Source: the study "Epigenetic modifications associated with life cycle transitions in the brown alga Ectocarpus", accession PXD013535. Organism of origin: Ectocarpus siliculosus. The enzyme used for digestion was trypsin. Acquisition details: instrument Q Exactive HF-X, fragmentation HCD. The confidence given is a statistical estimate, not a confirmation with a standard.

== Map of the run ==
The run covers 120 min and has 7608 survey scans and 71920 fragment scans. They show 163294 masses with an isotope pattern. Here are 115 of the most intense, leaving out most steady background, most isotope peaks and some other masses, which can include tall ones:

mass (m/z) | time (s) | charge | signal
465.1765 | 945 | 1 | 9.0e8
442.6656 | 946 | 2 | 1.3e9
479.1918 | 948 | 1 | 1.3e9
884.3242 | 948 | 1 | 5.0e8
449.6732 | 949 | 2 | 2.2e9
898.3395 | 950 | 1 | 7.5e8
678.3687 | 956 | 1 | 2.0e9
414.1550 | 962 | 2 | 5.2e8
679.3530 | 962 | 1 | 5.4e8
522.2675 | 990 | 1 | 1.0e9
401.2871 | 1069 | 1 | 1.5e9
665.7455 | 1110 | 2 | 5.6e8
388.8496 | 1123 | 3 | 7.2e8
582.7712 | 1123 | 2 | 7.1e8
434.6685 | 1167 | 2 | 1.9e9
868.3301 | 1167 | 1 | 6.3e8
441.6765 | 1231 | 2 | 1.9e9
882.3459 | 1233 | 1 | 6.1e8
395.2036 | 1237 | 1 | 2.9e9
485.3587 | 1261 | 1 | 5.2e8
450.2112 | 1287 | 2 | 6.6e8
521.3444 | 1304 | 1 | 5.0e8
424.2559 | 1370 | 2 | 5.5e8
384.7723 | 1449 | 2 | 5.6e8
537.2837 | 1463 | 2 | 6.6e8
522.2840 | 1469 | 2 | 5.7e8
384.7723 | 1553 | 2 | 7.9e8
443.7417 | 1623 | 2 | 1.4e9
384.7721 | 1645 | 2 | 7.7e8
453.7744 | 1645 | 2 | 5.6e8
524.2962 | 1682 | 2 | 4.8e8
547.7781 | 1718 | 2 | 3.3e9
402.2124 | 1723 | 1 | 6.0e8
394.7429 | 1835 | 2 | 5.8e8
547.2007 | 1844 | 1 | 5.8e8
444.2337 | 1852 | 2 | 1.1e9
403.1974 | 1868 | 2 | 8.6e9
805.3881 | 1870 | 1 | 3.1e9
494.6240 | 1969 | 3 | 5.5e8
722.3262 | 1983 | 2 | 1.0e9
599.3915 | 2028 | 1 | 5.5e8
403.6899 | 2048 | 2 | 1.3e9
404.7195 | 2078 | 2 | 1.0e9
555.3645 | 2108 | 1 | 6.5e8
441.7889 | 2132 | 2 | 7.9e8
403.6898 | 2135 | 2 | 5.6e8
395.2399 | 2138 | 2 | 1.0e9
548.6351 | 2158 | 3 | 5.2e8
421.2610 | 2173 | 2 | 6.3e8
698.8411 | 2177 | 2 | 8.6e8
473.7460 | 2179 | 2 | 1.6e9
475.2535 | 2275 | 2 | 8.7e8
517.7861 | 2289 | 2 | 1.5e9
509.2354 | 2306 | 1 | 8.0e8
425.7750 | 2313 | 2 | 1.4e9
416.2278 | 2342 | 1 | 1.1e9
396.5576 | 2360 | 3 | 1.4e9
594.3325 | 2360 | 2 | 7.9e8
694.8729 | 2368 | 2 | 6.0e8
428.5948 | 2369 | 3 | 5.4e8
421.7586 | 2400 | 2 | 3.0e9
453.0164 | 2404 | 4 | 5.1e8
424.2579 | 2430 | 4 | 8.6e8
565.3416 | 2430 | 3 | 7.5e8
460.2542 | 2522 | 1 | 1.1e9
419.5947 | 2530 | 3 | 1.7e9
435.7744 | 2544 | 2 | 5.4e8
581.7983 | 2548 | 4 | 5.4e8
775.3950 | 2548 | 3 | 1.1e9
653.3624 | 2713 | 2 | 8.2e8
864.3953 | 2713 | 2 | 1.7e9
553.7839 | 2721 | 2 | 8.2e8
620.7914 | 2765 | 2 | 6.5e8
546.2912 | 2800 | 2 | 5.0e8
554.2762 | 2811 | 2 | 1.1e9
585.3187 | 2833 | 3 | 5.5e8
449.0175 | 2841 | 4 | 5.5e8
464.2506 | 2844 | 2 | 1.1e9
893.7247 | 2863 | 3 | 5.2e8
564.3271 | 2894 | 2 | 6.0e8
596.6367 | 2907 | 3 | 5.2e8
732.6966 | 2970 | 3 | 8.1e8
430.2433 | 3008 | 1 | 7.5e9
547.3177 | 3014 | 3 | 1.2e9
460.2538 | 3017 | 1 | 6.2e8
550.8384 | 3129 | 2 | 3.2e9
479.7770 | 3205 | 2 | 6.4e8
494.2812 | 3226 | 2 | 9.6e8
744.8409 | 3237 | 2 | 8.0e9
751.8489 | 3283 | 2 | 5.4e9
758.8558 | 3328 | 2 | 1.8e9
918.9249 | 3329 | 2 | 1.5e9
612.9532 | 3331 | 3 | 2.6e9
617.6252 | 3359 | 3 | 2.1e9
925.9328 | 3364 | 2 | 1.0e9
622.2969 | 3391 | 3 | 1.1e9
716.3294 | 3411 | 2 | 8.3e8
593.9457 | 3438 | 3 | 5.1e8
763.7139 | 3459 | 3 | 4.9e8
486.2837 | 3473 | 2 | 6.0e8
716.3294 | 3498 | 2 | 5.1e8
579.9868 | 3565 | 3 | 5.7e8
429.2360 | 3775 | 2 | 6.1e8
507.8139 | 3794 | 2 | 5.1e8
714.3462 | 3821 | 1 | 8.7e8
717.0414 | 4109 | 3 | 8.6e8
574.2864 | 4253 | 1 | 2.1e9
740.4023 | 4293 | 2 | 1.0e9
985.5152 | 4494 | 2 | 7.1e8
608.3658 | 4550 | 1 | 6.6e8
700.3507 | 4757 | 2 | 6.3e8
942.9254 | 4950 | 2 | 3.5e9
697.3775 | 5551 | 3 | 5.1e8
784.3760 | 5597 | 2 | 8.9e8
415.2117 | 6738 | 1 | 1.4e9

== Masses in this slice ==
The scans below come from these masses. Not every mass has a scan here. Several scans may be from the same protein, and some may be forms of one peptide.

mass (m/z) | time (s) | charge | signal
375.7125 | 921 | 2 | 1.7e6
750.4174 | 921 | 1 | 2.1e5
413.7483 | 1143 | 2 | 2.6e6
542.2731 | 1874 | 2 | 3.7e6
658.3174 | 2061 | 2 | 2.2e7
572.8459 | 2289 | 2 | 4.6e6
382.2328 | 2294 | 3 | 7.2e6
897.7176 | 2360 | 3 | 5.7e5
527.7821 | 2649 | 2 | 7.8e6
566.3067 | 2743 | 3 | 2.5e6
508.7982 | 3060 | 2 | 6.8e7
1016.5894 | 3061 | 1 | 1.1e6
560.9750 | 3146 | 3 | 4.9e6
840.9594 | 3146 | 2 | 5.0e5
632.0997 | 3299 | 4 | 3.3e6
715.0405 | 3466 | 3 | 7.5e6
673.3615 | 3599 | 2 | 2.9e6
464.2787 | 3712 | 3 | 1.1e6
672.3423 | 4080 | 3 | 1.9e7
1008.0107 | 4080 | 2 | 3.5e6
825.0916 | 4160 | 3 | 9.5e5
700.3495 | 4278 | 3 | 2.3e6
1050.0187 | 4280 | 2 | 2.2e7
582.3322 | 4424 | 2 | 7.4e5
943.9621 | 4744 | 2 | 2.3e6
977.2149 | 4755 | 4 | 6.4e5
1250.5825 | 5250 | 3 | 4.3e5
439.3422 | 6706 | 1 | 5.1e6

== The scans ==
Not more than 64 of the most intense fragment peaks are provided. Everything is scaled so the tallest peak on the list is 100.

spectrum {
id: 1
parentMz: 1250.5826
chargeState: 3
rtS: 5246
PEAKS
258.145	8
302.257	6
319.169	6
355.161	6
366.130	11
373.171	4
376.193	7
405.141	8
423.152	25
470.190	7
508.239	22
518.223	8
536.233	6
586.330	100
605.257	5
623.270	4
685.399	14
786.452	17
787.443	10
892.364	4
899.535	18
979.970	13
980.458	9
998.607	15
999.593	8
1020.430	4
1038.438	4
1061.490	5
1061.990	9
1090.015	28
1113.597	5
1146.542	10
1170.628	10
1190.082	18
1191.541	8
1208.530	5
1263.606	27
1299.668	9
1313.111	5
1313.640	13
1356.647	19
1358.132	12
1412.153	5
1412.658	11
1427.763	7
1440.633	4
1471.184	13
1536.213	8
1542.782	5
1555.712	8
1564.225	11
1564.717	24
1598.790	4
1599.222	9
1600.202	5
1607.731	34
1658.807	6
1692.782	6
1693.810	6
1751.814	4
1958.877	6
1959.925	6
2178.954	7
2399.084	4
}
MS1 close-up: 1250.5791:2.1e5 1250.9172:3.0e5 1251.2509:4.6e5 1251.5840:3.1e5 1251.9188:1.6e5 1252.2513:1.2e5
Fragment ions:
586.330 → y6
1607.731 → y31^2+
1090.015 → y21^2+
1263.606 → y24^2+
423.152 → b4
1564.717 → y30^2+ isotope
508.239 → a5
1356.647 → y26^2+
1190.082 → y23^2+
899.535 → y9
786.452 → y8
998.607 → y10
685.399 → y7
1471.184 → y28^2+
979.970 → y19^2+
366.130 → b3
1412.658 → y27-NH3^2+ isotope
1564.225 → y30^2+
1170.628 → y12
1146.542 → y22^2+
1061.990 → y20^2+ isotope
1599.222 → y31-NH3^2+
1299.668 → y13
258.145 → internal-KE
518.223 → b5-H2O
405.141 → b4-H2O
1555.712 → y30-NH3^2+
376.193 → y4
1427.763 → y14
319.169 → y3
536.233 → b5
1692.782 → y33^2+
355.161 → internal-DKE-H2O
1061.490 → y20^2+
1412.153 → y27-NH3^2+
1542.782 → y15
605.257 → b6-H2O
623.270 → b6
373.171 → internal-DKE
1440.633 → b14-H2O
1020.430 → b10-H2O
892.364 → b9-H2O
1038.438 → b10
Leading candidate: SYDGISGETQSVFSLGYGEDDDKEGDVLTVPLGSGR (prob. 99%)

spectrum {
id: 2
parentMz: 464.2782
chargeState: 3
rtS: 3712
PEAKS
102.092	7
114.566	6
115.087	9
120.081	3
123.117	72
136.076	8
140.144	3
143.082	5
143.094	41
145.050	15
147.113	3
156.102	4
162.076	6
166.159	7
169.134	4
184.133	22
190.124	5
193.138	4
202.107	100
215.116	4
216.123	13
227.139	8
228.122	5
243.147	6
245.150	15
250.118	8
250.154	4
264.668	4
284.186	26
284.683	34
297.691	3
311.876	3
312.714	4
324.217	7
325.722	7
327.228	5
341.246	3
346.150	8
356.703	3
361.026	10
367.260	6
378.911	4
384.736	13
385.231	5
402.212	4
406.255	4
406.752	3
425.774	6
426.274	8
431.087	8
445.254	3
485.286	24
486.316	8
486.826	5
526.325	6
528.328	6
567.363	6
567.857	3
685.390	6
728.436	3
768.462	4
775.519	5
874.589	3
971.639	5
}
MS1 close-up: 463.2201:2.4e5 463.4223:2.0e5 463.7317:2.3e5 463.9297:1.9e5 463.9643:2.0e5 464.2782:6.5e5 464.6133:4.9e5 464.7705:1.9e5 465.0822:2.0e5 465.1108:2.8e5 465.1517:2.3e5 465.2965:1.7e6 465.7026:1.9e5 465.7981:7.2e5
Fragment ions:
115.087 → a2
136.076 → immonium Y
971.639 → y8
143.082 → b2
775.519 → y6
120.081 → immonium F
147.113 → y1
874.589 → y7
567.857 → y9^2+
Leading candidate: AANYPVLIRFVK (prob. 90%)

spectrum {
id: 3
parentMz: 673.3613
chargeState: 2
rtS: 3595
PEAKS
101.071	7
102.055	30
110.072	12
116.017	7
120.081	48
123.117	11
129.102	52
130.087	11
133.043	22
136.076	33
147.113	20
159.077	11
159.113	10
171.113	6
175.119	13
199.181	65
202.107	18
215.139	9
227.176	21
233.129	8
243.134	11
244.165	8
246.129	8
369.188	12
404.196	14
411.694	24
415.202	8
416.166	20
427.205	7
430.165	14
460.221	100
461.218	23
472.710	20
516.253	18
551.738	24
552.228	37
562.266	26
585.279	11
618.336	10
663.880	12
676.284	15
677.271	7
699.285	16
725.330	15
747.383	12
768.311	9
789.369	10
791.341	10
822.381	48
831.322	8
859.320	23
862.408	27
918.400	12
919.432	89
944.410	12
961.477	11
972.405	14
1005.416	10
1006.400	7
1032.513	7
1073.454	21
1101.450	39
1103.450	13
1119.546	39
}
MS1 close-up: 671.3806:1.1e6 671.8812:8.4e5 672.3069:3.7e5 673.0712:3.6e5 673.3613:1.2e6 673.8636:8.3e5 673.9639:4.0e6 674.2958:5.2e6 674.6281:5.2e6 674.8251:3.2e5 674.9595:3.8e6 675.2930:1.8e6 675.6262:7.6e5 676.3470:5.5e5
Fragment ions:
199.181 → a2
1119.546 → y11
102.055 → immonium E
862.408 → y8
227.176 → b2
175.119 → y1
747.383 → y7
961.477 → y9
618.336 → y6
1032.513 → y10
Leading candidate: LISAVDEGVVGMR (prob. 99%)

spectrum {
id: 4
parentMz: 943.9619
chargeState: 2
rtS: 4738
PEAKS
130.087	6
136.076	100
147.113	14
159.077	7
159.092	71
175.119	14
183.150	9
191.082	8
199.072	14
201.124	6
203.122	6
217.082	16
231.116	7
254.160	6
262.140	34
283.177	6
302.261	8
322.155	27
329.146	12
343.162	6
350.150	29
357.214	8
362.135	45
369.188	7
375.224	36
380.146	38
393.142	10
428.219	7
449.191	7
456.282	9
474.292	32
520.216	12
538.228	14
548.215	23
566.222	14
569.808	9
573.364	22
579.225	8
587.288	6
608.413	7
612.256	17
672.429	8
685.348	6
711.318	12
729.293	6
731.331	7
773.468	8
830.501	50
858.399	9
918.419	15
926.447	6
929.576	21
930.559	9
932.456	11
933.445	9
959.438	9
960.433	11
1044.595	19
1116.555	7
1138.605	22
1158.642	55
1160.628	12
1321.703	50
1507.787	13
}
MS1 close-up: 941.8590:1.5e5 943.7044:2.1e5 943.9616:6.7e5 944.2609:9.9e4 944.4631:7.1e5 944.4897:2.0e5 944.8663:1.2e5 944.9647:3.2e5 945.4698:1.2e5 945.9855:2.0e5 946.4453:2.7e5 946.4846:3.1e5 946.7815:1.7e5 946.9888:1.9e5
Fragment ions:
136.076 → immonium Y
159.092 → immonium W
1158.642 → y11
1321.703 → y12
830.501 → y8
362.135 → b3-H2O
380.146 → b3
375.224 → y3
262.140 → y2
474.292 → y4
350.150 → internal-YW
322.155 → internal-YW-CO
548.215 → b4-H2O
573.364 → y5
929.576 → y9
1044.595 → y10
217.082 → b2
199.072 → b2-H2O
147.113 → y1
566.222 → b4
538.228 → a4
1507.787 → y13
329.146 → internal-NDV
393.142 → internal-YND
456.282 → y4-H2O
579.225 → internal-WYND
357.214 → y3-H2O
672.429 → y6
773.468 → y7
159.077 → internal-GT
729.293 → b5
201.124 → internal-TV
130.087 → y1-NH3
Leading candidate: ESYWYNDVGTVVVIDK (prob. 99%)

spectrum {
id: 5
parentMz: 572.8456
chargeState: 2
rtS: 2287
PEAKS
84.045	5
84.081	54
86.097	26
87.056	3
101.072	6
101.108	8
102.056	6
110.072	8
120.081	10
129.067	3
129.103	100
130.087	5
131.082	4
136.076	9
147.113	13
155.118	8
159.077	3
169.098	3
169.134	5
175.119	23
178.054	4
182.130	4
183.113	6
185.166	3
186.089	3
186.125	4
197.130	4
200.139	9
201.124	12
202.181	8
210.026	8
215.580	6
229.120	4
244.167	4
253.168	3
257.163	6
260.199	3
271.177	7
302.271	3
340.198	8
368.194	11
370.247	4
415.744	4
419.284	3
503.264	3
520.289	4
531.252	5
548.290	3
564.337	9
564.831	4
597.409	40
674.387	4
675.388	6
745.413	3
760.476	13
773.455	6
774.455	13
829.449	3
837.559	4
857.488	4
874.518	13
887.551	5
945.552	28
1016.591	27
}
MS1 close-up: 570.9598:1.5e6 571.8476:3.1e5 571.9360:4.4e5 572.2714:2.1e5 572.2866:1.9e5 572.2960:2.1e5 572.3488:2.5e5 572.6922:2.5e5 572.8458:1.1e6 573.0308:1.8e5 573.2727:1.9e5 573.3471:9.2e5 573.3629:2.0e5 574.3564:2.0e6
Fragment ions:
84.081 → immonium K-NH3
597.409 → y5
945.552 → y8
1016.591 → y9
86.097 → immonium L/I
175.119 → y1
760.476 → y6
874.518 → y7
368.194 → b4-NH3
200.139 → b2
564.337 → parent-NH3^2+
136.076 → immonium Y
101.108 → a1
271.177 → b3
183.113 → b2-NH3
531.252 → b5-NH3
857.488 → b8
182.130 → b2-H2O
253.168 → b3-H2O
87.056 → immonium N
Leading candidate: KAANYPVLIR (prob. 99%)
Likely interfering peptide: AGKIVVELTGR/2 at m/z 571.85, with b2 129.067, b3 257.163, b4 370.247, y6 674.387, y7 773.455

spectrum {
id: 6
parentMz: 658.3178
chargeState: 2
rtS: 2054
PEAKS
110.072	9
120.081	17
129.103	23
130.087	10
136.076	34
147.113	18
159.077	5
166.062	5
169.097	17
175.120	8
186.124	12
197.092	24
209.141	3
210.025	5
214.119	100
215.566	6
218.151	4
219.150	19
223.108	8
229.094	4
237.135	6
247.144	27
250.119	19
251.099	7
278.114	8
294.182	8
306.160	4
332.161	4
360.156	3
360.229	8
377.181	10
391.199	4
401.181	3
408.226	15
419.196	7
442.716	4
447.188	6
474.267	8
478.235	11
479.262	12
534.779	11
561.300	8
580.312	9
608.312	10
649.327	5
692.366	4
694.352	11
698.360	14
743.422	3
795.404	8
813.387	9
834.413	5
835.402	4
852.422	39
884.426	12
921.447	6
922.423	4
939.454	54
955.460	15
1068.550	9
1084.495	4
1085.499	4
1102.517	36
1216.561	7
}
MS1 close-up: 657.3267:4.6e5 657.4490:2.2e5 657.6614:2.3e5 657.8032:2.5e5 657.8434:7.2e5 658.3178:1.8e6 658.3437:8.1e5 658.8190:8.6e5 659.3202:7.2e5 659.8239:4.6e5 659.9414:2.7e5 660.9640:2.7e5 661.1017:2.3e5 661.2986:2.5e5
Fragment ions:
214.119 → b2
939.454 → y9
852.422 → y8
1102.517 → y10
136.076 → immonium Y
197.092 → b2-NH3
129.103 → y1-H2O
250.119 → internal-NY-CO
147.113 → y1
120.081 → immonium F
408.226 → y3
186.124 → a2
479.262 → y4
694.352 → y6
130.087 → y1-NH3
377.181 → b3
580.312 → y5
795.404 → y7
278.114 → internal-NY
294.182 → y2
1216.561 → y11
921.447 → y9-H2O
447.188 → b4-NH3
834.413 → y8-H2O
159.077 → internal-GT
835.402 → y8-NH3
922.423 → y9-NH3
1085.499 → y10-NH3
391.199 → y3-NH3
401.181 → internal-NTAN
360.156 → b3-NH3
Leading candidate: VNYSGTNTANFK (prob. 99%)
Likely interfering peptide: VFLAADHSPTTR/2 at m/z 657.84, with y1 175.120, b2 247.144, b3 360.229, y4 474.267, y5 561.300, y6 698.360, y7 813.387, y8 884.426, y9 955.460, y10 1068.550

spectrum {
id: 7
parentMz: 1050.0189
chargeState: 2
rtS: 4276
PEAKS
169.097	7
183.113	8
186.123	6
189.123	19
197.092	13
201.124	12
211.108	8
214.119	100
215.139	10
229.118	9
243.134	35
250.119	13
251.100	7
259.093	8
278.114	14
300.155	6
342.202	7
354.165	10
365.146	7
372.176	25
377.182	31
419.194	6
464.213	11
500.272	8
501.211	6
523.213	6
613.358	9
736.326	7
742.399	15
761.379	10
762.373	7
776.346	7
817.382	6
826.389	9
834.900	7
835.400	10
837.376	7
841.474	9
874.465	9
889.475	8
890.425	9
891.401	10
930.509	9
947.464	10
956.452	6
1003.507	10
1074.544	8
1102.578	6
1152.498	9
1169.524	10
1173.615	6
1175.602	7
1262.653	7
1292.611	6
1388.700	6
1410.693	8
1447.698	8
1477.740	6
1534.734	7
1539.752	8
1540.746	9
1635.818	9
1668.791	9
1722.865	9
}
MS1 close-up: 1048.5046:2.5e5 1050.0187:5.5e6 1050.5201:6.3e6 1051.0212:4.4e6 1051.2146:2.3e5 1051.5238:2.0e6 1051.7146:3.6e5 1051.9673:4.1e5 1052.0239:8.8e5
Relative to scan 6, the neutral mass is about 783.40 Da heavier. Shared peaks include that scan's b2 and b3. Moved by the same mass: scan 6's y1 to 930.509 (y8 here), y4 to 1262.653 (y11 here), y6 to 1477.740 (y13 here), y8 to 1635.818 (y15 here), y9 to 1722.865 (y16 here).
Fragment ions:
214.119 → b2
243.134 → internal-LE
377.182 → b3
372.176 → internal-LEE
189.123 → y2
278.114 → internal-NY
197.092 → b2-NH3
250.119 → internal-NY-CO
201.124 → internal-EV-CO
464.213 → b4
1169.524 → b11
354.165 → internal-LEE-H2O
835.400 → b15^2+ isotope
891.401 → b9-NH3
761.379 → b14-H2O^2+
947.464 → b17-NH3^2+
215.139 → internal-LE-CO
1722.865 → y16
1668.791 → b15
1152.498 → b11-NH3
229.118 → internal-EV
1635.818 → y15
930.509 → y8
826.389 → b15-NH3^2+
1540.746 → b14 isotope
1410.693 → b13
1539.752 → b14
259.093 → internal-EE
500.272 → internal-KLEE
211.108 → internal-EV-H2O
342.202 → internal-LEV
834.900 → b15^2+
837.376 → b8
251.100 → internal-YS
736.326 → b7
1262.653 → y11
365.146 → internal-NYS
1477.740 → y13
300.155 → y3-H2O
186.123 → a2
1173.615 → y10-H2O
Leading candidate: VNYSGTNTANFKLEELEVA (prob. 99%)

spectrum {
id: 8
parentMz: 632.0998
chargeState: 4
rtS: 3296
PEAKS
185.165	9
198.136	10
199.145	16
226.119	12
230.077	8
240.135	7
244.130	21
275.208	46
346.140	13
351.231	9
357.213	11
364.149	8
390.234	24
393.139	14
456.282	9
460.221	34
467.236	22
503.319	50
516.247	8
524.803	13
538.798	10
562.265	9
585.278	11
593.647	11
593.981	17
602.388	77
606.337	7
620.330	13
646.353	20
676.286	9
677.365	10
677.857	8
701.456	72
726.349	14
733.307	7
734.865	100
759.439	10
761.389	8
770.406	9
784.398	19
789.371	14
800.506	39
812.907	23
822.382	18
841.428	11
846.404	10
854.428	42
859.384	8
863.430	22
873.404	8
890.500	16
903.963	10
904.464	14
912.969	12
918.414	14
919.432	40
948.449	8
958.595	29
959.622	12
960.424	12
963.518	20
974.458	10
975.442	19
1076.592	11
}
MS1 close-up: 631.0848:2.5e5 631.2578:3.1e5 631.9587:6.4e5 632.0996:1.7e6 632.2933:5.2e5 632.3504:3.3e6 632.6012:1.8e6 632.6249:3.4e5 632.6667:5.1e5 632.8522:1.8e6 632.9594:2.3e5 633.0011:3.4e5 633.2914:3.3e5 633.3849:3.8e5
Fragment ions:
734.865 → b11^2+
602.388 → y5
701.456 → y6
503.319 → y4
275.208 → y2
854.428 → b14-H2O^2+
958.595 → y9
390.234 → y3
812.907 → b13^2+
863.430 → b14^2+
244.130 → internal-DK
784.398 → b12^2+
199.145 → internal-VV
393.139 → internal-YND
904.464 → b15-H2O^2+ isotope
726.349 → b11-NH3^2+
620.330 → b9^2+
912.969 → b15^2+
357.213 → internal-IDK
1076.592 → b8
538.798 → b8^2+
903.963 → b15-H2O^2+
351.231 → y6^2+
456.282 → internal-VIDK
230.077 → internal-ND
Leading candidate: ILRKESYWYNDVGTVVVIDKK (prob. 99%)

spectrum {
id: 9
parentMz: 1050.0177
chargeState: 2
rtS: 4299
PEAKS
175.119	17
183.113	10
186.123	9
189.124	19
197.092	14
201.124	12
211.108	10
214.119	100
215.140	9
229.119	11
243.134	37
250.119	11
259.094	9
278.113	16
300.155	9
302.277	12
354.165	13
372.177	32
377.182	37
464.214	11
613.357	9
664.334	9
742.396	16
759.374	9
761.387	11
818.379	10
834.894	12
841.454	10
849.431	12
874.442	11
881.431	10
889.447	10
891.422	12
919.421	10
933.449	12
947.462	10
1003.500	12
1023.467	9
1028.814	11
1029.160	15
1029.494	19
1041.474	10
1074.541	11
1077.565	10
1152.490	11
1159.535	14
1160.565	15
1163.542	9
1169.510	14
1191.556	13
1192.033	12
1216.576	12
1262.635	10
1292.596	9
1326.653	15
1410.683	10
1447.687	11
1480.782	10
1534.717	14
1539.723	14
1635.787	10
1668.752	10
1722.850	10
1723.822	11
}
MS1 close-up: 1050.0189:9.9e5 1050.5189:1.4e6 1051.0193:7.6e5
The same precursor as scan 7 and at about the same time. Recurring here: scan 7's b3, b4, b11, b13, b14, b15^2+, y2 and y16.
Fragment ions:
214.119 → b2
377.182 → b3
372.177 → internal-LEE
189.124 → y2
1539.723 → b14
1169.510 → b11
197.092 → b2-NH3
354.165 → internal-LEE-H2O
834.894 → b15^2+
891.422 → b16^2+
464.214 → b4
1152.490 → b11-NH3
1410.683 → b13
1077.565 → y9
1722.850 → y16
947.462 → b17-NH3^2+
186.123 → a2
300.155 → y3-H2O
Leading candidate: VNYSGTNTANFKLEELEVA (prob. 99%)

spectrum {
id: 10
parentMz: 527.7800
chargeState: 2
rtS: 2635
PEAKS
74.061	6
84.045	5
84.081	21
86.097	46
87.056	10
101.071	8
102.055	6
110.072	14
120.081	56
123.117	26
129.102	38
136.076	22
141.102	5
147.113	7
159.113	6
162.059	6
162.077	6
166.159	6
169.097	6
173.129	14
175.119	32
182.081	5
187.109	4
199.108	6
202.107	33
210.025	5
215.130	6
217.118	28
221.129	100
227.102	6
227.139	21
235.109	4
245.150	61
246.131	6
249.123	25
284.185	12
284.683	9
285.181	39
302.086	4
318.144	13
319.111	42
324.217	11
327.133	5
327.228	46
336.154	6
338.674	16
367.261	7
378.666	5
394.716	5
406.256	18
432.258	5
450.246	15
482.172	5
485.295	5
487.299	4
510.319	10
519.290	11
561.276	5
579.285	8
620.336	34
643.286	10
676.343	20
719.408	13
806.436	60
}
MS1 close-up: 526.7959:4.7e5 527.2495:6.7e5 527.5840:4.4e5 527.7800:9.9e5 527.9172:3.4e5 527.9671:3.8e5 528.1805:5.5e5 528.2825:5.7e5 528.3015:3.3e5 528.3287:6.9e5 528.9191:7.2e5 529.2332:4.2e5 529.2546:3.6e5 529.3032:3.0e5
Fragment ions:
221.129 → a2
806.436 → y8
120.081 → immonium F
86.097 → immonium L/I
620.336 → y6
175.119 → y1
249.123 → b2
318.144 → b3-H2O
719.408 → y7
519.290 → y5
336.154 → b3
74.061 → a1
432.258 → y4
394.716 → y8-H2O^2+
Leading candidate: TFSVTSSGIR (prob. 99%)

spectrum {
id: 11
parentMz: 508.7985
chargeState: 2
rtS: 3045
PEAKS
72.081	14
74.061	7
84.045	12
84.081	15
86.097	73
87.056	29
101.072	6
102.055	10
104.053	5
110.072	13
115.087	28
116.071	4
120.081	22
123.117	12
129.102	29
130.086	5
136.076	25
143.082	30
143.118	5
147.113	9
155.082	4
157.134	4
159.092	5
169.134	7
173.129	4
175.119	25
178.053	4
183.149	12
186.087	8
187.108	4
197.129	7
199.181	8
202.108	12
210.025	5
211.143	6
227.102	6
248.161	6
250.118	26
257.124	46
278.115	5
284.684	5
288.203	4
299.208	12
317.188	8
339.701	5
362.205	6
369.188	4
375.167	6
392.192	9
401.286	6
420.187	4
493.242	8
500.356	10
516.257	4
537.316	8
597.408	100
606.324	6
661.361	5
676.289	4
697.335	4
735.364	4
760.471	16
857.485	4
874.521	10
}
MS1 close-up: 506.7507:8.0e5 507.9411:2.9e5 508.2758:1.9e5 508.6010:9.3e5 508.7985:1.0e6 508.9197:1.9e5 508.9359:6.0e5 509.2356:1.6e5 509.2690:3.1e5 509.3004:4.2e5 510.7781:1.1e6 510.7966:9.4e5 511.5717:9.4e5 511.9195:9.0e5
Against scan 5, the neutral mass is about 128.09 Da lighter. The peaks in common include that scan's y1, y5, y6 and y7. Shifted by that mass: scan 5's b3 to 143.082 (b2 here).
Fragment ions:
597.408 → y5
86.097 → immonium L/I
257.124 → b3
143.082 → b2
87.056 → immonium N
115.087 → a2
250.118 → internal-NY-CO
136.076 → immonium Y
175.119 → y1
760.471 → y6
72.081 → immonium V
299.208 → y5^2+
874.521 → y7
500.356 → y4
392.192 → a4
186.087 → internal-AN
169.134 → internal-PV-CO
197.129 → internal-PV
375.167 → internal-NYP
401.286 → y3
278.115 → internal-NY
420.187 → b4
288.203 → y2
857.485 → y7-NH3
Leading candidate: AANYPVLIR (prob. 99%)

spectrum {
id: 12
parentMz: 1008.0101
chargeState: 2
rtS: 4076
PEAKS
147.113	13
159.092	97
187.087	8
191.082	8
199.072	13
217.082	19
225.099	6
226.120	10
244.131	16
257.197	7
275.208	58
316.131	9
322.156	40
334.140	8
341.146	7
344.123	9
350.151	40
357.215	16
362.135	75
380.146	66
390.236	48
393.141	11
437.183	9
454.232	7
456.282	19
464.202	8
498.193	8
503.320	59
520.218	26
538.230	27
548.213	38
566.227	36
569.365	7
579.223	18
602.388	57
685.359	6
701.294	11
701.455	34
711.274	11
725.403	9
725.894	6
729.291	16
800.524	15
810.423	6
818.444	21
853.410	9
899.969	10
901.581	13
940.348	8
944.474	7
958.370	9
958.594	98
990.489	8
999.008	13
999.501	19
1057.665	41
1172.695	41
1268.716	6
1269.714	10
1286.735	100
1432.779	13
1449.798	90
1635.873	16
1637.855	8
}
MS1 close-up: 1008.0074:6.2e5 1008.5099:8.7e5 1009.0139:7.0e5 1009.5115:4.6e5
Against scan 4, this peptide measures about 128.10 Da heavier. Shared peaks include scan 4's b2, b3, b4, b5 and y1. Shifted by that mass: scan 4's y2 to 390.236 (y3 here), y3 to 503.320 (y4 here), y4 to 602.388 (y5 here), y5 to 701.455 (y6 here), y6 to 800.524 (y7 here).
Fragment ions:
1286.735 → y12
958.594 → y9
159.092 → immonium W
1449.798 → y13
362.135 → b3-H2O
380.146 → b3
503.320 → y4
275.208 → y2
602.388 → y5
390.236 → y3
1057.665 → y10
1172.695 → y11
322.156 → internal-YW-CO
350.151 → internal-YW
548.213 → b4-H2O
566.227 → b4
701.455 → y6
538.230 → a4
818.444 → y14^2+
456.282 → internal-VIDK
217.082 → b2
999.501 → parent-NH3^2+
579.223 → internal-WYND
244.131 → internal-DK
729.291 → b5
357.215 → internal-IDK
1635.873 → y14
800.524 → y7
901.581 → y8
199.072 → b2-H2O
1432.779 → y13-NH3
999.008 → parent-H2O^2+
147.113 → y1
701.294 → a5
711.274 → b5-H2O
393.141 → internal-YND
899.969 → y15^2+
1269.714 → y12-NH3
958.370 → b7
437.183 → internal-SYW
725.403 → y13^2+
940.348 → b7-H2O
257.197 → y2-H2O
1268.716 → y12-H2O
Leading candidate: ESYWYNDVGTVVVIDKK (prob. 99%)

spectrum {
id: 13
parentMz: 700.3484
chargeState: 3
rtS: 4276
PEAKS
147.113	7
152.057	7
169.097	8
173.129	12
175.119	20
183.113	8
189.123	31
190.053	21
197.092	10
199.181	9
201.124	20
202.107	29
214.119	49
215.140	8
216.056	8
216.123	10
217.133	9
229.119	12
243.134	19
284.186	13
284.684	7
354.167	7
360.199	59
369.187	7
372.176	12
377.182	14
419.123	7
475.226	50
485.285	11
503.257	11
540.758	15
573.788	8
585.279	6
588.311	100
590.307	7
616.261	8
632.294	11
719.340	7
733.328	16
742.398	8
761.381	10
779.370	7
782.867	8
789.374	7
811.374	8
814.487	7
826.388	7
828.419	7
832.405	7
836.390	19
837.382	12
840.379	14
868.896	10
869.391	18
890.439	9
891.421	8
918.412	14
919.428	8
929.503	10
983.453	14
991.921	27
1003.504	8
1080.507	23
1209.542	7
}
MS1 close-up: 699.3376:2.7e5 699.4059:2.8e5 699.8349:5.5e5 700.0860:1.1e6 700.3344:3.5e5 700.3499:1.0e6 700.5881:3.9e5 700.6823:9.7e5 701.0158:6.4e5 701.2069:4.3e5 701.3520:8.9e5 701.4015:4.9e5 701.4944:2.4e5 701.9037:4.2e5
Same neutral mass as scan 7, in a different charge state and at about the same time. Shared peaks include that scan's b2, b3, b8 and y2.
Fragment ions:
214.119 → b2
189.123 → y2
377.182 → b3
837.382 → b8
197.092 → b2-NH3
761.381 → b14-H2O^2+
826.388 → b15-NH3^2+
Leading candidate: VNYSGTNTANFKLEELEVA (prob. 60%)
Likely interfering peptide: YDTVHGKYDGTVEVDGMDLILDGQR/4 at m/z 699.83, with y1 175.119, y3 360.199, y4 475.226, y5 588.311, y8 929.503

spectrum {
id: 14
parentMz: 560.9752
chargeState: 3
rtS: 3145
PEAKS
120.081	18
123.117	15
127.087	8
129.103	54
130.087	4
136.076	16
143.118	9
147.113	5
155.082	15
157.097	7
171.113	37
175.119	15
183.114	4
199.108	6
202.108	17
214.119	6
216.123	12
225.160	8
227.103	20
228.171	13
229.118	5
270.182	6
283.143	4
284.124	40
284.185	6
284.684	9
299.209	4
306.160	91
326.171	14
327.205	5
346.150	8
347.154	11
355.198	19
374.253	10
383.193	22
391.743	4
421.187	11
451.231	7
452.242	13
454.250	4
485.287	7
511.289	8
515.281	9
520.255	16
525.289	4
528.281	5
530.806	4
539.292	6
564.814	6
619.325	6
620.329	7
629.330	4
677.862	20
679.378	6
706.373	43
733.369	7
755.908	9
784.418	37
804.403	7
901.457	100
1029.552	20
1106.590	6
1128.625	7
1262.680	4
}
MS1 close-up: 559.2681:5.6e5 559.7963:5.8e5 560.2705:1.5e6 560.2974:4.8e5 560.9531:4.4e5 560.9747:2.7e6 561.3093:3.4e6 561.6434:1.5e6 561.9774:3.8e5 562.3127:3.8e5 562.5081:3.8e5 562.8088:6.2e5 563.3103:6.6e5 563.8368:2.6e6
Fragment ions:
901.457 → y8
306.160 → y2
129.103 → internal-GV-CO
706.373 → y13^2+
284.124 → internal-GPE
171.113 → b2
784.418 → y15^2+
383.193 → internal-VGPE
677.862 → y12^2+
1029.552 → y9
227.103 → internal-PE
520.255 → y4
155.082 → internal-GP
175.119 → y1
326.171 → internal-PEV
228.171 → internal-VK
421.187 → y3
515.281 → y9^2+
143.118 → a2
755.908 → y14^2+
127.087 → internal-GP-CO
733.369 → y6
451.231 → y8^2+
1128.625 → y10
620.329 → y11-H2O^2+
157.097 → internal-GV
804.403 → y7
679.378 → b14-H2O^2+
199.108 → internal-PE-CO
214.119 → internal-NV
619.325 → y5
564.814 → y10^2+
270.182 → b3
229.118 → internal-EV
327.205 → b4
283.143 → internal-PAN
629.330 → y11^2+
299.209 → a4
Leading candidate: IGVGPEVKPANVVDMR (prob. 99%)

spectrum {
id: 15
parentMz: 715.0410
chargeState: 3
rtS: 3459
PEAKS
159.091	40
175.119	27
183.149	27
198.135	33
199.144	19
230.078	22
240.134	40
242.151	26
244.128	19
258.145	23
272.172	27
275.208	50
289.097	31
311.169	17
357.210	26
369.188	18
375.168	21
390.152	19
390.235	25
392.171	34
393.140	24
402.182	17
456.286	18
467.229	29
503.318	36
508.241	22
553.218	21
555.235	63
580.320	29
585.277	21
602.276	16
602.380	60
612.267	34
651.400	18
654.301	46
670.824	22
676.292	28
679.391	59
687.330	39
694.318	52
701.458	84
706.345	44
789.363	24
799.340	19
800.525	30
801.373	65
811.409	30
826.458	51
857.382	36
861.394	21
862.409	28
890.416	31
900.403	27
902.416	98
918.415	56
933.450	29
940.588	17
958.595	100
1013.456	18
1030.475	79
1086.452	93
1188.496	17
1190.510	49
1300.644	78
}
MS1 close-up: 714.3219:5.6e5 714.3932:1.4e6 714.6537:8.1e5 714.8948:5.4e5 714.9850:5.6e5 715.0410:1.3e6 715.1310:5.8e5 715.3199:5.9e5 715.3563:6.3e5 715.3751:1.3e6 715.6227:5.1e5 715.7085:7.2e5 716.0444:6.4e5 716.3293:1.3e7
Relative to scan 12, the neutral mass is about 128.10 Da heavier. Shared peaks include that scan's y2, y3, y4, y6, y7 and y9. Shifted by that mass: that scan's b3 to 508.241 (b4 here), b4 to 694.318 (b5 here), b5 to 857.382 (b6 here), b7 to 1086.452 (b8 here).
Fragment ions:
958.595 → y9
1086.452 → b8
701.458 → y6
694.318 → b5
275.208 → y2
159.091 → immonium W
240.134 → b2-H2O
857.382 → b6
503.318 → y4
800.525 → y7
357.210 → internal-IDK
390.235 → y3
393.140 → internal-YND
258.145 → b2
508.241 → b4
940.588 → y9-H2O
Leading candidate: KESYWYNDVGTVVVIDKK (prob. 99%)

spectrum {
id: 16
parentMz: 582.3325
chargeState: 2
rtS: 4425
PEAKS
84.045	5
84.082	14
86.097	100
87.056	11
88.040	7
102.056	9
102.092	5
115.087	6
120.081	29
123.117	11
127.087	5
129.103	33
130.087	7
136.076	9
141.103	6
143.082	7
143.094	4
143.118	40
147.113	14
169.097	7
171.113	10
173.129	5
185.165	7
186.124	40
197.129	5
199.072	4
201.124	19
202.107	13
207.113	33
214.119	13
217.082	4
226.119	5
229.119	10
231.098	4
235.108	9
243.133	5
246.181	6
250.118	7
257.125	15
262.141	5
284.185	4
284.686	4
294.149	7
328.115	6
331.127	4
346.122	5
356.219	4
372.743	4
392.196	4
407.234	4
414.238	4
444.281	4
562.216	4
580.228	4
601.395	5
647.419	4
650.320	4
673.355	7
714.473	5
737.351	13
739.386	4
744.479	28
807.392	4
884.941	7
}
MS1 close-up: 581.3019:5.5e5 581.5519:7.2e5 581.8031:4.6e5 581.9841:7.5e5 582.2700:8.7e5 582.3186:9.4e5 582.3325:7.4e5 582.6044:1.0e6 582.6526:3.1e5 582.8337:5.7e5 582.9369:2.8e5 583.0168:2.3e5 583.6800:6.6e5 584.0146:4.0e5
Fragment ions:
86.097 → immonium L/I
120.081 → immonium F
744.479 → y6
257.125 → b3
87.056 → immonium N
136.076 → immonium Y
143.082 → b2
115.087 → a2
372.743 → y6^2+
647.419 → y5
Leading candidate: AANYPVLIRF (prob. 35%)

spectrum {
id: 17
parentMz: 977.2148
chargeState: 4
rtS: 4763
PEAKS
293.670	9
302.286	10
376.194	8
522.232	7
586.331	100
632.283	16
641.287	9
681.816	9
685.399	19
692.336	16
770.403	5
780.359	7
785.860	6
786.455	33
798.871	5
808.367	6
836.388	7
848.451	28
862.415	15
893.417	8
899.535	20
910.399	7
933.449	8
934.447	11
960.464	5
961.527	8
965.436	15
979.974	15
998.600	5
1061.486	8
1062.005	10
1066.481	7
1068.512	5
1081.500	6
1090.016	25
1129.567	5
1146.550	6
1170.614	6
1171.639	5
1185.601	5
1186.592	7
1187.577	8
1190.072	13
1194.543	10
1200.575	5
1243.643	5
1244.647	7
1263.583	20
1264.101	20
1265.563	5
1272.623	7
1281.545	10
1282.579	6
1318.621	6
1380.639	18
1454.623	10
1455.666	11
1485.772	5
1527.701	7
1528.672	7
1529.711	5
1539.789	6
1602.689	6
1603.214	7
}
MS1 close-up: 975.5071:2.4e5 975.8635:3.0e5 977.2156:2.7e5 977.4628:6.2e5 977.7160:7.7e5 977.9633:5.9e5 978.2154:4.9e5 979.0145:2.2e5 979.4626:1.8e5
Relative to scan 1, this peptide measures about 156.10 Da heavier. Shared peaks include scan 1's y9, y10, y19^2+, y20^2+, y21^2+, y22^2+, y23^2+ and y24^2+. Shifted by that mass: scan 1's b3 to 522.232 (b4 here), b5 to 692.336 (b6 here), b10 to 1194.543 (b11 here).
Fragment ions:
586.331 → y6
786.455 → y8
1090.016 → y21^2+
1263.583 → y24^2+
899.535 → y9
685.399 → y7
1380.639 → b13
632.283 → b12-H2O^2+
692.336 → b6
965.436 → b9
979.974 → y19^2+
1190.072 → y23^2+
1194.543 → b11
1454.623 → b27^2+
293.670 → y6^2+
641.287 → b12^2+
681.816 → b13-H2O^2+
376.194 → y4
1061.486 → y20^2+
836.388 → b8
1527.701 → b14
522.232 → b4
1066.481 → b10
1146.550 → y22^2+
1081.500 → y21-NH3^2+
1602.689 → b30-NH3^2+
998.600 → y10
798.871 → b15-H2O^2+
Leading candidate: RSYDGISGETQSVFSLGYGEDDDKEGDVLTVPLGSGR (prob. 99%)

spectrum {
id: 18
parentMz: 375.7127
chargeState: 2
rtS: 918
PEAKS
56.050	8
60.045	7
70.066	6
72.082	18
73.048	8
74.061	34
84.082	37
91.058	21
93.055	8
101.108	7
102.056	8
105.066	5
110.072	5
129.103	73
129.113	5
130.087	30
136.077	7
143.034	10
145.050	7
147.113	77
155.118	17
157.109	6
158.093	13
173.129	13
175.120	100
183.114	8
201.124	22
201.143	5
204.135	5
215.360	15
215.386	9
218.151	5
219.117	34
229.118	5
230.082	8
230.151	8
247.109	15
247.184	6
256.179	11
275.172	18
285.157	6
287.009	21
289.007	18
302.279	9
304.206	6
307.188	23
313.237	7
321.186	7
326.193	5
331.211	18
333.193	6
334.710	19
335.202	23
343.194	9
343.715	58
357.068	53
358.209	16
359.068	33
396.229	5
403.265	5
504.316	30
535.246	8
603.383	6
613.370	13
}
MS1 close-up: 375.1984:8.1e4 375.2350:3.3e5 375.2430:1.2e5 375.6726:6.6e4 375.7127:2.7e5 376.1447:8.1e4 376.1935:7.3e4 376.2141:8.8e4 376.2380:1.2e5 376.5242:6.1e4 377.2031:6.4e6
Fragment ions:
147.113 → y1
129.103 → y1-H2O
343.715 → parent-CH4SO^2+
84.082 → immonium K-NH3
219.117 → a2
74.061 → immonium T
504.316 → y5
130.087 → y1-NH3
201.124 → y2-NH3
72.082 → immonium V
275.172 → y3
358.209 → internal-TKGA
247.109 → b2
183.114 → b2-CH4SO
101.108 → immonium K
603.383 → y6
403.265 → y4
218.151 → y2
Leading candidate: M[Oxidation]VTKGAK (prob. 99%)

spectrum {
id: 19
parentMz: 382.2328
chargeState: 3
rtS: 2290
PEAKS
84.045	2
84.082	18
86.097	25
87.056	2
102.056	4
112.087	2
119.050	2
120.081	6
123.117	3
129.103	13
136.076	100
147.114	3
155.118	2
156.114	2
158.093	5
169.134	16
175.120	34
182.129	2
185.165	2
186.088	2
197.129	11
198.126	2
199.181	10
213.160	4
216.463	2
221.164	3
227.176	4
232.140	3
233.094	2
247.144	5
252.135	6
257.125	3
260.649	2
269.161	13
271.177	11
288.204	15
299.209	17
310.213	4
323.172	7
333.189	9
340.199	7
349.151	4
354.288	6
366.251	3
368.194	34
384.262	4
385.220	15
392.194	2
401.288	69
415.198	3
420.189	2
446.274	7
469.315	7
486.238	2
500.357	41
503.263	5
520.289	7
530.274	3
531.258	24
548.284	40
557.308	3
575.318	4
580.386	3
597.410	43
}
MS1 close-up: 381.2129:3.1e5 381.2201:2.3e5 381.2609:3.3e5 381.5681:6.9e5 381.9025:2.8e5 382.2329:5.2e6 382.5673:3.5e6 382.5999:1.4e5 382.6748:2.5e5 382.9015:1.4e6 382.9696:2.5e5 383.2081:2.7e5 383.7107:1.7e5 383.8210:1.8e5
Same neutral mass as scan 5, at another charge and at about the same time. Recurring here: scan 5's b3, y1 and y5.
Fragment ions:
136.076 → immonium Y
401.288 → y3
597.410 → y5
500.357 → y4
548.284 → b5
175.120 → y1
368.194 → b4-NH3
86.097 → immonium L/I
531.258 → b5-NH3
84.082 → immonium K-NH3
299.209 → y5^2+
169.134 → internal-PV-CO
385.220 → b4
288.204 → y2
271.177 → b3
197.129 → internal-PV
199.181 → internal-LI-CO
520.289 → a5
323.172 → b6^2+
158.093 → y1-NH3
310.213 → internal-PVL
227.176 → internal-LI
384.262 → y3-NH3
213.160 → internal-VL
349.151 → internal-ANY
580.386 → y5-NH3
257.125 → internal-AAN
530.274 → b5-H2O
185.165 → internal-VL-CO
186.088 → internal-AN
87.056 → immonium N
420.189 → internal-AANY
112.087 → immonium R-NH3
182.129 → b2-H2O
Leading candidate: KAANYPVLIR (prob. 99%)

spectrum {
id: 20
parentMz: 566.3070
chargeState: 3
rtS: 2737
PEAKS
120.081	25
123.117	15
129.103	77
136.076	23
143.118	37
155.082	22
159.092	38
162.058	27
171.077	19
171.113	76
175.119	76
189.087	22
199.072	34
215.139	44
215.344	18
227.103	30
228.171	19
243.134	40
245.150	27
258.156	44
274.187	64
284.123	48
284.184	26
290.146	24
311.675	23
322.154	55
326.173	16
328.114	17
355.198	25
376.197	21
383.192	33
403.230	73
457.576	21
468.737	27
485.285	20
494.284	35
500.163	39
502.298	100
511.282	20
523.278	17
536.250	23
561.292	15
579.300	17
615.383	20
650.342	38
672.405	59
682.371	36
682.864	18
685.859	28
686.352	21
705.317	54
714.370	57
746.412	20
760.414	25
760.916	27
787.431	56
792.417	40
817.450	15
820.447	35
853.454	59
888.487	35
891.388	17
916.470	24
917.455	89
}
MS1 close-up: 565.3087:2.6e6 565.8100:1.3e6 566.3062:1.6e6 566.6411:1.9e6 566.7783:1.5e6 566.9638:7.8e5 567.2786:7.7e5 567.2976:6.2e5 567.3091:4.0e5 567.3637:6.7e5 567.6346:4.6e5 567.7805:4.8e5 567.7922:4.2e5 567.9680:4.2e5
Relative to scan 14, this peptide measures about 16.00 Da heavier. Recurring here: that scan's b2 and y1. Moved by the same mass, divided by the ion's charge: scan 14's y2 to 322.154, y4 to 536.250, y8 to 917.455, y9^2+ to 523.278, y12^2+ to 685.859.
Fragment ions:
917.455 → y8
175.119 → y1
171.113 → b2
853.454 → y8-CH4SO
714.370 → y13^2+
322.154 → y2
284.123 → internal-GPE
258.156 → y2-CH4SO
792.417 → y15^2+
143.118 → a2
682.371 → y13-CH4SO^2+
383.192 → internal-VGPE
685.859 → y12^2+
760.916 → y15-CH4SO^2+ isotope
760.414 → y15-CH4SO^2+
536.250 → y4
523.278 → y9^2+
326.173 → internal-PEV
Leading candidate: IGVGPEVKPANVVDM[Oxidation]R (prob. 99%)

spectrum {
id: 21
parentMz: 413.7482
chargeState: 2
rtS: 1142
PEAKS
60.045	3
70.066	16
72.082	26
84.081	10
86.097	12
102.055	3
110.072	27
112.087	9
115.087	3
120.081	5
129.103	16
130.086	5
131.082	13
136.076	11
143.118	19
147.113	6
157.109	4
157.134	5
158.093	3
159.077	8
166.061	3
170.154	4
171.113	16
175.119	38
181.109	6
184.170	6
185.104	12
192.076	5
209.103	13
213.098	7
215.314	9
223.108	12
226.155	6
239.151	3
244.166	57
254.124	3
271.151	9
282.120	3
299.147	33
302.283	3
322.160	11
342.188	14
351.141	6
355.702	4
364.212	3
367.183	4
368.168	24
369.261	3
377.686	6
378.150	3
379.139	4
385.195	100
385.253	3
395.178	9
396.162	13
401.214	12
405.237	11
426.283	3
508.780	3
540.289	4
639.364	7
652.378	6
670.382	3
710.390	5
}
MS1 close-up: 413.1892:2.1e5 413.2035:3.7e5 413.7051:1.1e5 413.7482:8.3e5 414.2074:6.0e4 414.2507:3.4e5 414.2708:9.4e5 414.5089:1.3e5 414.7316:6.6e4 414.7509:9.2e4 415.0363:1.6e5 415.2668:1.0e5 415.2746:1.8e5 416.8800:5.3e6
Fragment ions: no assignments
Leading candidate: not identified

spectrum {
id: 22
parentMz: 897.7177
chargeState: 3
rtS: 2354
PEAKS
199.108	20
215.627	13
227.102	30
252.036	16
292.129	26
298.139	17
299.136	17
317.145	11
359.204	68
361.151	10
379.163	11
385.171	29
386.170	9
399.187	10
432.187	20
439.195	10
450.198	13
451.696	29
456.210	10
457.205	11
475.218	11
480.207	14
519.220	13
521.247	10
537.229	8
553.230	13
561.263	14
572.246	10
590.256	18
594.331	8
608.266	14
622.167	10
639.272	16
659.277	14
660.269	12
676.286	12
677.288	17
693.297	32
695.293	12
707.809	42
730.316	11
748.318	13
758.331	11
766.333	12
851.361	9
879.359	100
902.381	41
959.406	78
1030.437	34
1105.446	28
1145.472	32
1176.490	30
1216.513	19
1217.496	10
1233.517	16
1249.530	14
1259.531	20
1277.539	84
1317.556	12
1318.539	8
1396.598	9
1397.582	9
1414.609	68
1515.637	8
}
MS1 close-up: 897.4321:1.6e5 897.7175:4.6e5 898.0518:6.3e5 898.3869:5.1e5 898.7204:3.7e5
Fragment ions:
879.359 → b9
1277.539 → b13
959.406 → y9
359.204 → y3
1414.609 → y14
707.809 → y14^2+
902.381 → y8
1030.437 → y10
693.297 → b7
1145.472 → y11
1176.490 → b12
227.102 → internal-EP
385.171 → internal-PTAD
451.696 → y8^2+
1105.446 → b11
199.108 → internal-TP
1259.531 → b13-H2O
1216.513 → y12
298.139 → internal-PEA
639.272 → b13^2+
561.263 → y5
659.277 → y13^2+
480.207 → y9^2+
553.230 → b11^2+
676.286 → y6
1317.556 → y13
758.331 → y15^2+
457.205 → y4-NH3
456.210 → internal-PTADA
521.247 → b5
399.187 → internal-PEAT
1396.598 → y14-H2O
851.361 → a9
1397.582 → y14-NH3
Leading candidate: RGSGYGN[Deamidated]GEPEATPTADAGPEDSDPSR (prob. 95%)

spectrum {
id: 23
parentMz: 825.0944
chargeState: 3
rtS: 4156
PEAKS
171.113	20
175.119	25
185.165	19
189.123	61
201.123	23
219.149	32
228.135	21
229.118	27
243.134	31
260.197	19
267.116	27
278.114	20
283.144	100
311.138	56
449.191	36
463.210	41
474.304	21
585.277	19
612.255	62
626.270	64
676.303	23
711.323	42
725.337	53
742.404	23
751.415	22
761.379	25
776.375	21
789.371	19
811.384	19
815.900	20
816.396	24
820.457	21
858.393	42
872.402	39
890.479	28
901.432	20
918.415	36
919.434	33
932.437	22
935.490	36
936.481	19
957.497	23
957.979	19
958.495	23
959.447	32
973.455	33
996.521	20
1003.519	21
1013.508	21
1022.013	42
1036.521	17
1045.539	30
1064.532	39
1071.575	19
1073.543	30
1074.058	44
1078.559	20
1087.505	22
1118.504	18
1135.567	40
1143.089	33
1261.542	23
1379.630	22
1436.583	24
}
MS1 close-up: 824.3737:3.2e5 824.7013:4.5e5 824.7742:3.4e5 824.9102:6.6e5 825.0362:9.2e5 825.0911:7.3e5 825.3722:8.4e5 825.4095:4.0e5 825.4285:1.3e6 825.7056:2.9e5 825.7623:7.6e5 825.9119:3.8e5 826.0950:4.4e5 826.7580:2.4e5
Against scan 7, this peptide measures about 374.24 Da heavier. The peaks in common include scan 7's y2. Shifted by that mass, divided by the ion's charge: that scan's b3 to 751.415 (b6 here), b15^2+ to 1022.013 (b18^2+ here).
Fragment ions:
189.123 → y2
1022.013 → b18^2+
1143.089 → b20^2+
219.149 → a2
957.497 → b17^2+
751.415 → b6
1013.508 → b18-NH3^2+
474.304 → b4
171.113 → y2-H2O
996.521 → b9
1078.559 → b19^2+
Leading candidate: FVKVNYSGTNTANFKLEELEVA (prob. 90%)

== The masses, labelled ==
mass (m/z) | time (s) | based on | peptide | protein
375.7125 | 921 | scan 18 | M[Oxidation]VTKGAK | psaE
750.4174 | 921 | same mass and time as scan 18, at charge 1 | M[Oxidation]VTKGAK | psaE
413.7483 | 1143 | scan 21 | not assigned | -
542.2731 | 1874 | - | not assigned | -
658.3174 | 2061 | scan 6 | VNYSGTNTANFK | psaE
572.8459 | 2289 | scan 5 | KAANYPVLIR | psaE
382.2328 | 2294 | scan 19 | KAANYPVLIR | psaE
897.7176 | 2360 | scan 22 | RGSGYGN[Deamidated]GEPEATPTADAGPEDSDPSR | peptidylprolyl isomerase (D7G4V1)
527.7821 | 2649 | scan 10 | TFSVTSSGIR | peptidylprolyl isomerase (D7G4V1)
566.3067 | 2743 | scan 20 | IGVGPEVKPANVVDM[Oxidation]R | peptidylprolyl isomerase (D7G4V1)
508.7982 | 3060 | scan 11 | AANYPVLIR | psaE
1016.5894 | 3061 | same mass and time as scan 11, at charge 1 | AANYPVLIR | psaE
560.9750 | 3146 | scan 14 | IGVGPEVKPANVVDMR | peptidylprolyl isomerase (D7G4V1)
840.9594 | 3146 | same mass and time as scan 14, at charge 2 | IGVGPEVKPANVVDMR | peptidylprolyl isomerase (D7G4V1)
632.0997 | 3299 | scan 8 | ILRKESYWYNDVGTVVVIDKK | psaE
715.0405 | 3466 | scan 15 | KESYWYNDVGTVVVIDKK | psaE
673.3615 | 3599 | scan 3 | LISAVDEGVVGMR | peptidylprolyl isomerase (D7G4V1)
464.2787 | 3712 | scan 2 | AANYPVLIRFVK | psaE
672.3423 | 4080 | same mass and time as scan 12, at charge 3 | ESYWYNDVGTVVVIDKK | psaE
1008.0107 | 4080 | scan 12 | ESYWYNDVGTVVVIDKK | psaE
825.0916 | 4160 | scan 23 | FVKVNYSGTNTANFKLEELEVA | psaE
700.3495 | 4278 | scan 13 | VNYSGTNTANFKLEELEVA (uncertain) | psaE, if the peptide is right
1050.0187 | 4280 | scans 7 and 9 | VNYSGTNTANFKLEELEVA | psaE
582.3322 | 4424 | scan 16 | AANYPVLIRF (only a guess) | psaE, if the peptide is right
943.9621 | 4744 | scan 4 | ESYWYNDVGTVVVIDK | psaE
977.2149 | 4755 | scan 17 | RSYDGISGETQSVFSLGYGEDDDKEGDVLTVPLGSGR | peptidylprolyl isomerase (D7G4V1)
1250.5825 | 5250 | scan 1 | SYDGISGETQSVFSLGYGEDDDKEGDVLTVPLGSGR | peptidylprolyl isomerase (D7G4V1)
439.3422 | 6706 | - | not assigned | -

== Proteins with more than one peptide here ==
- Scans 1, 3, 10, 14, 17, 20 and 22: 6 peptides of peptidylprolyl isomerase (Esi_0058_0100, D7G4V1). These scans cover residues 107-143, 149-164 and 173-222 of its 310 residues.
- Scans 2, 4, 5, 6, 7, 8, 9, 11, 12, 15, 18, 19 and 23: 11 peptides of Photosystem I reaction center subunit IV (psaE, D1J723). These scans cover residues 1-7 and 10-61 of its 61 residues. Scans 13 and 16 may belong here too.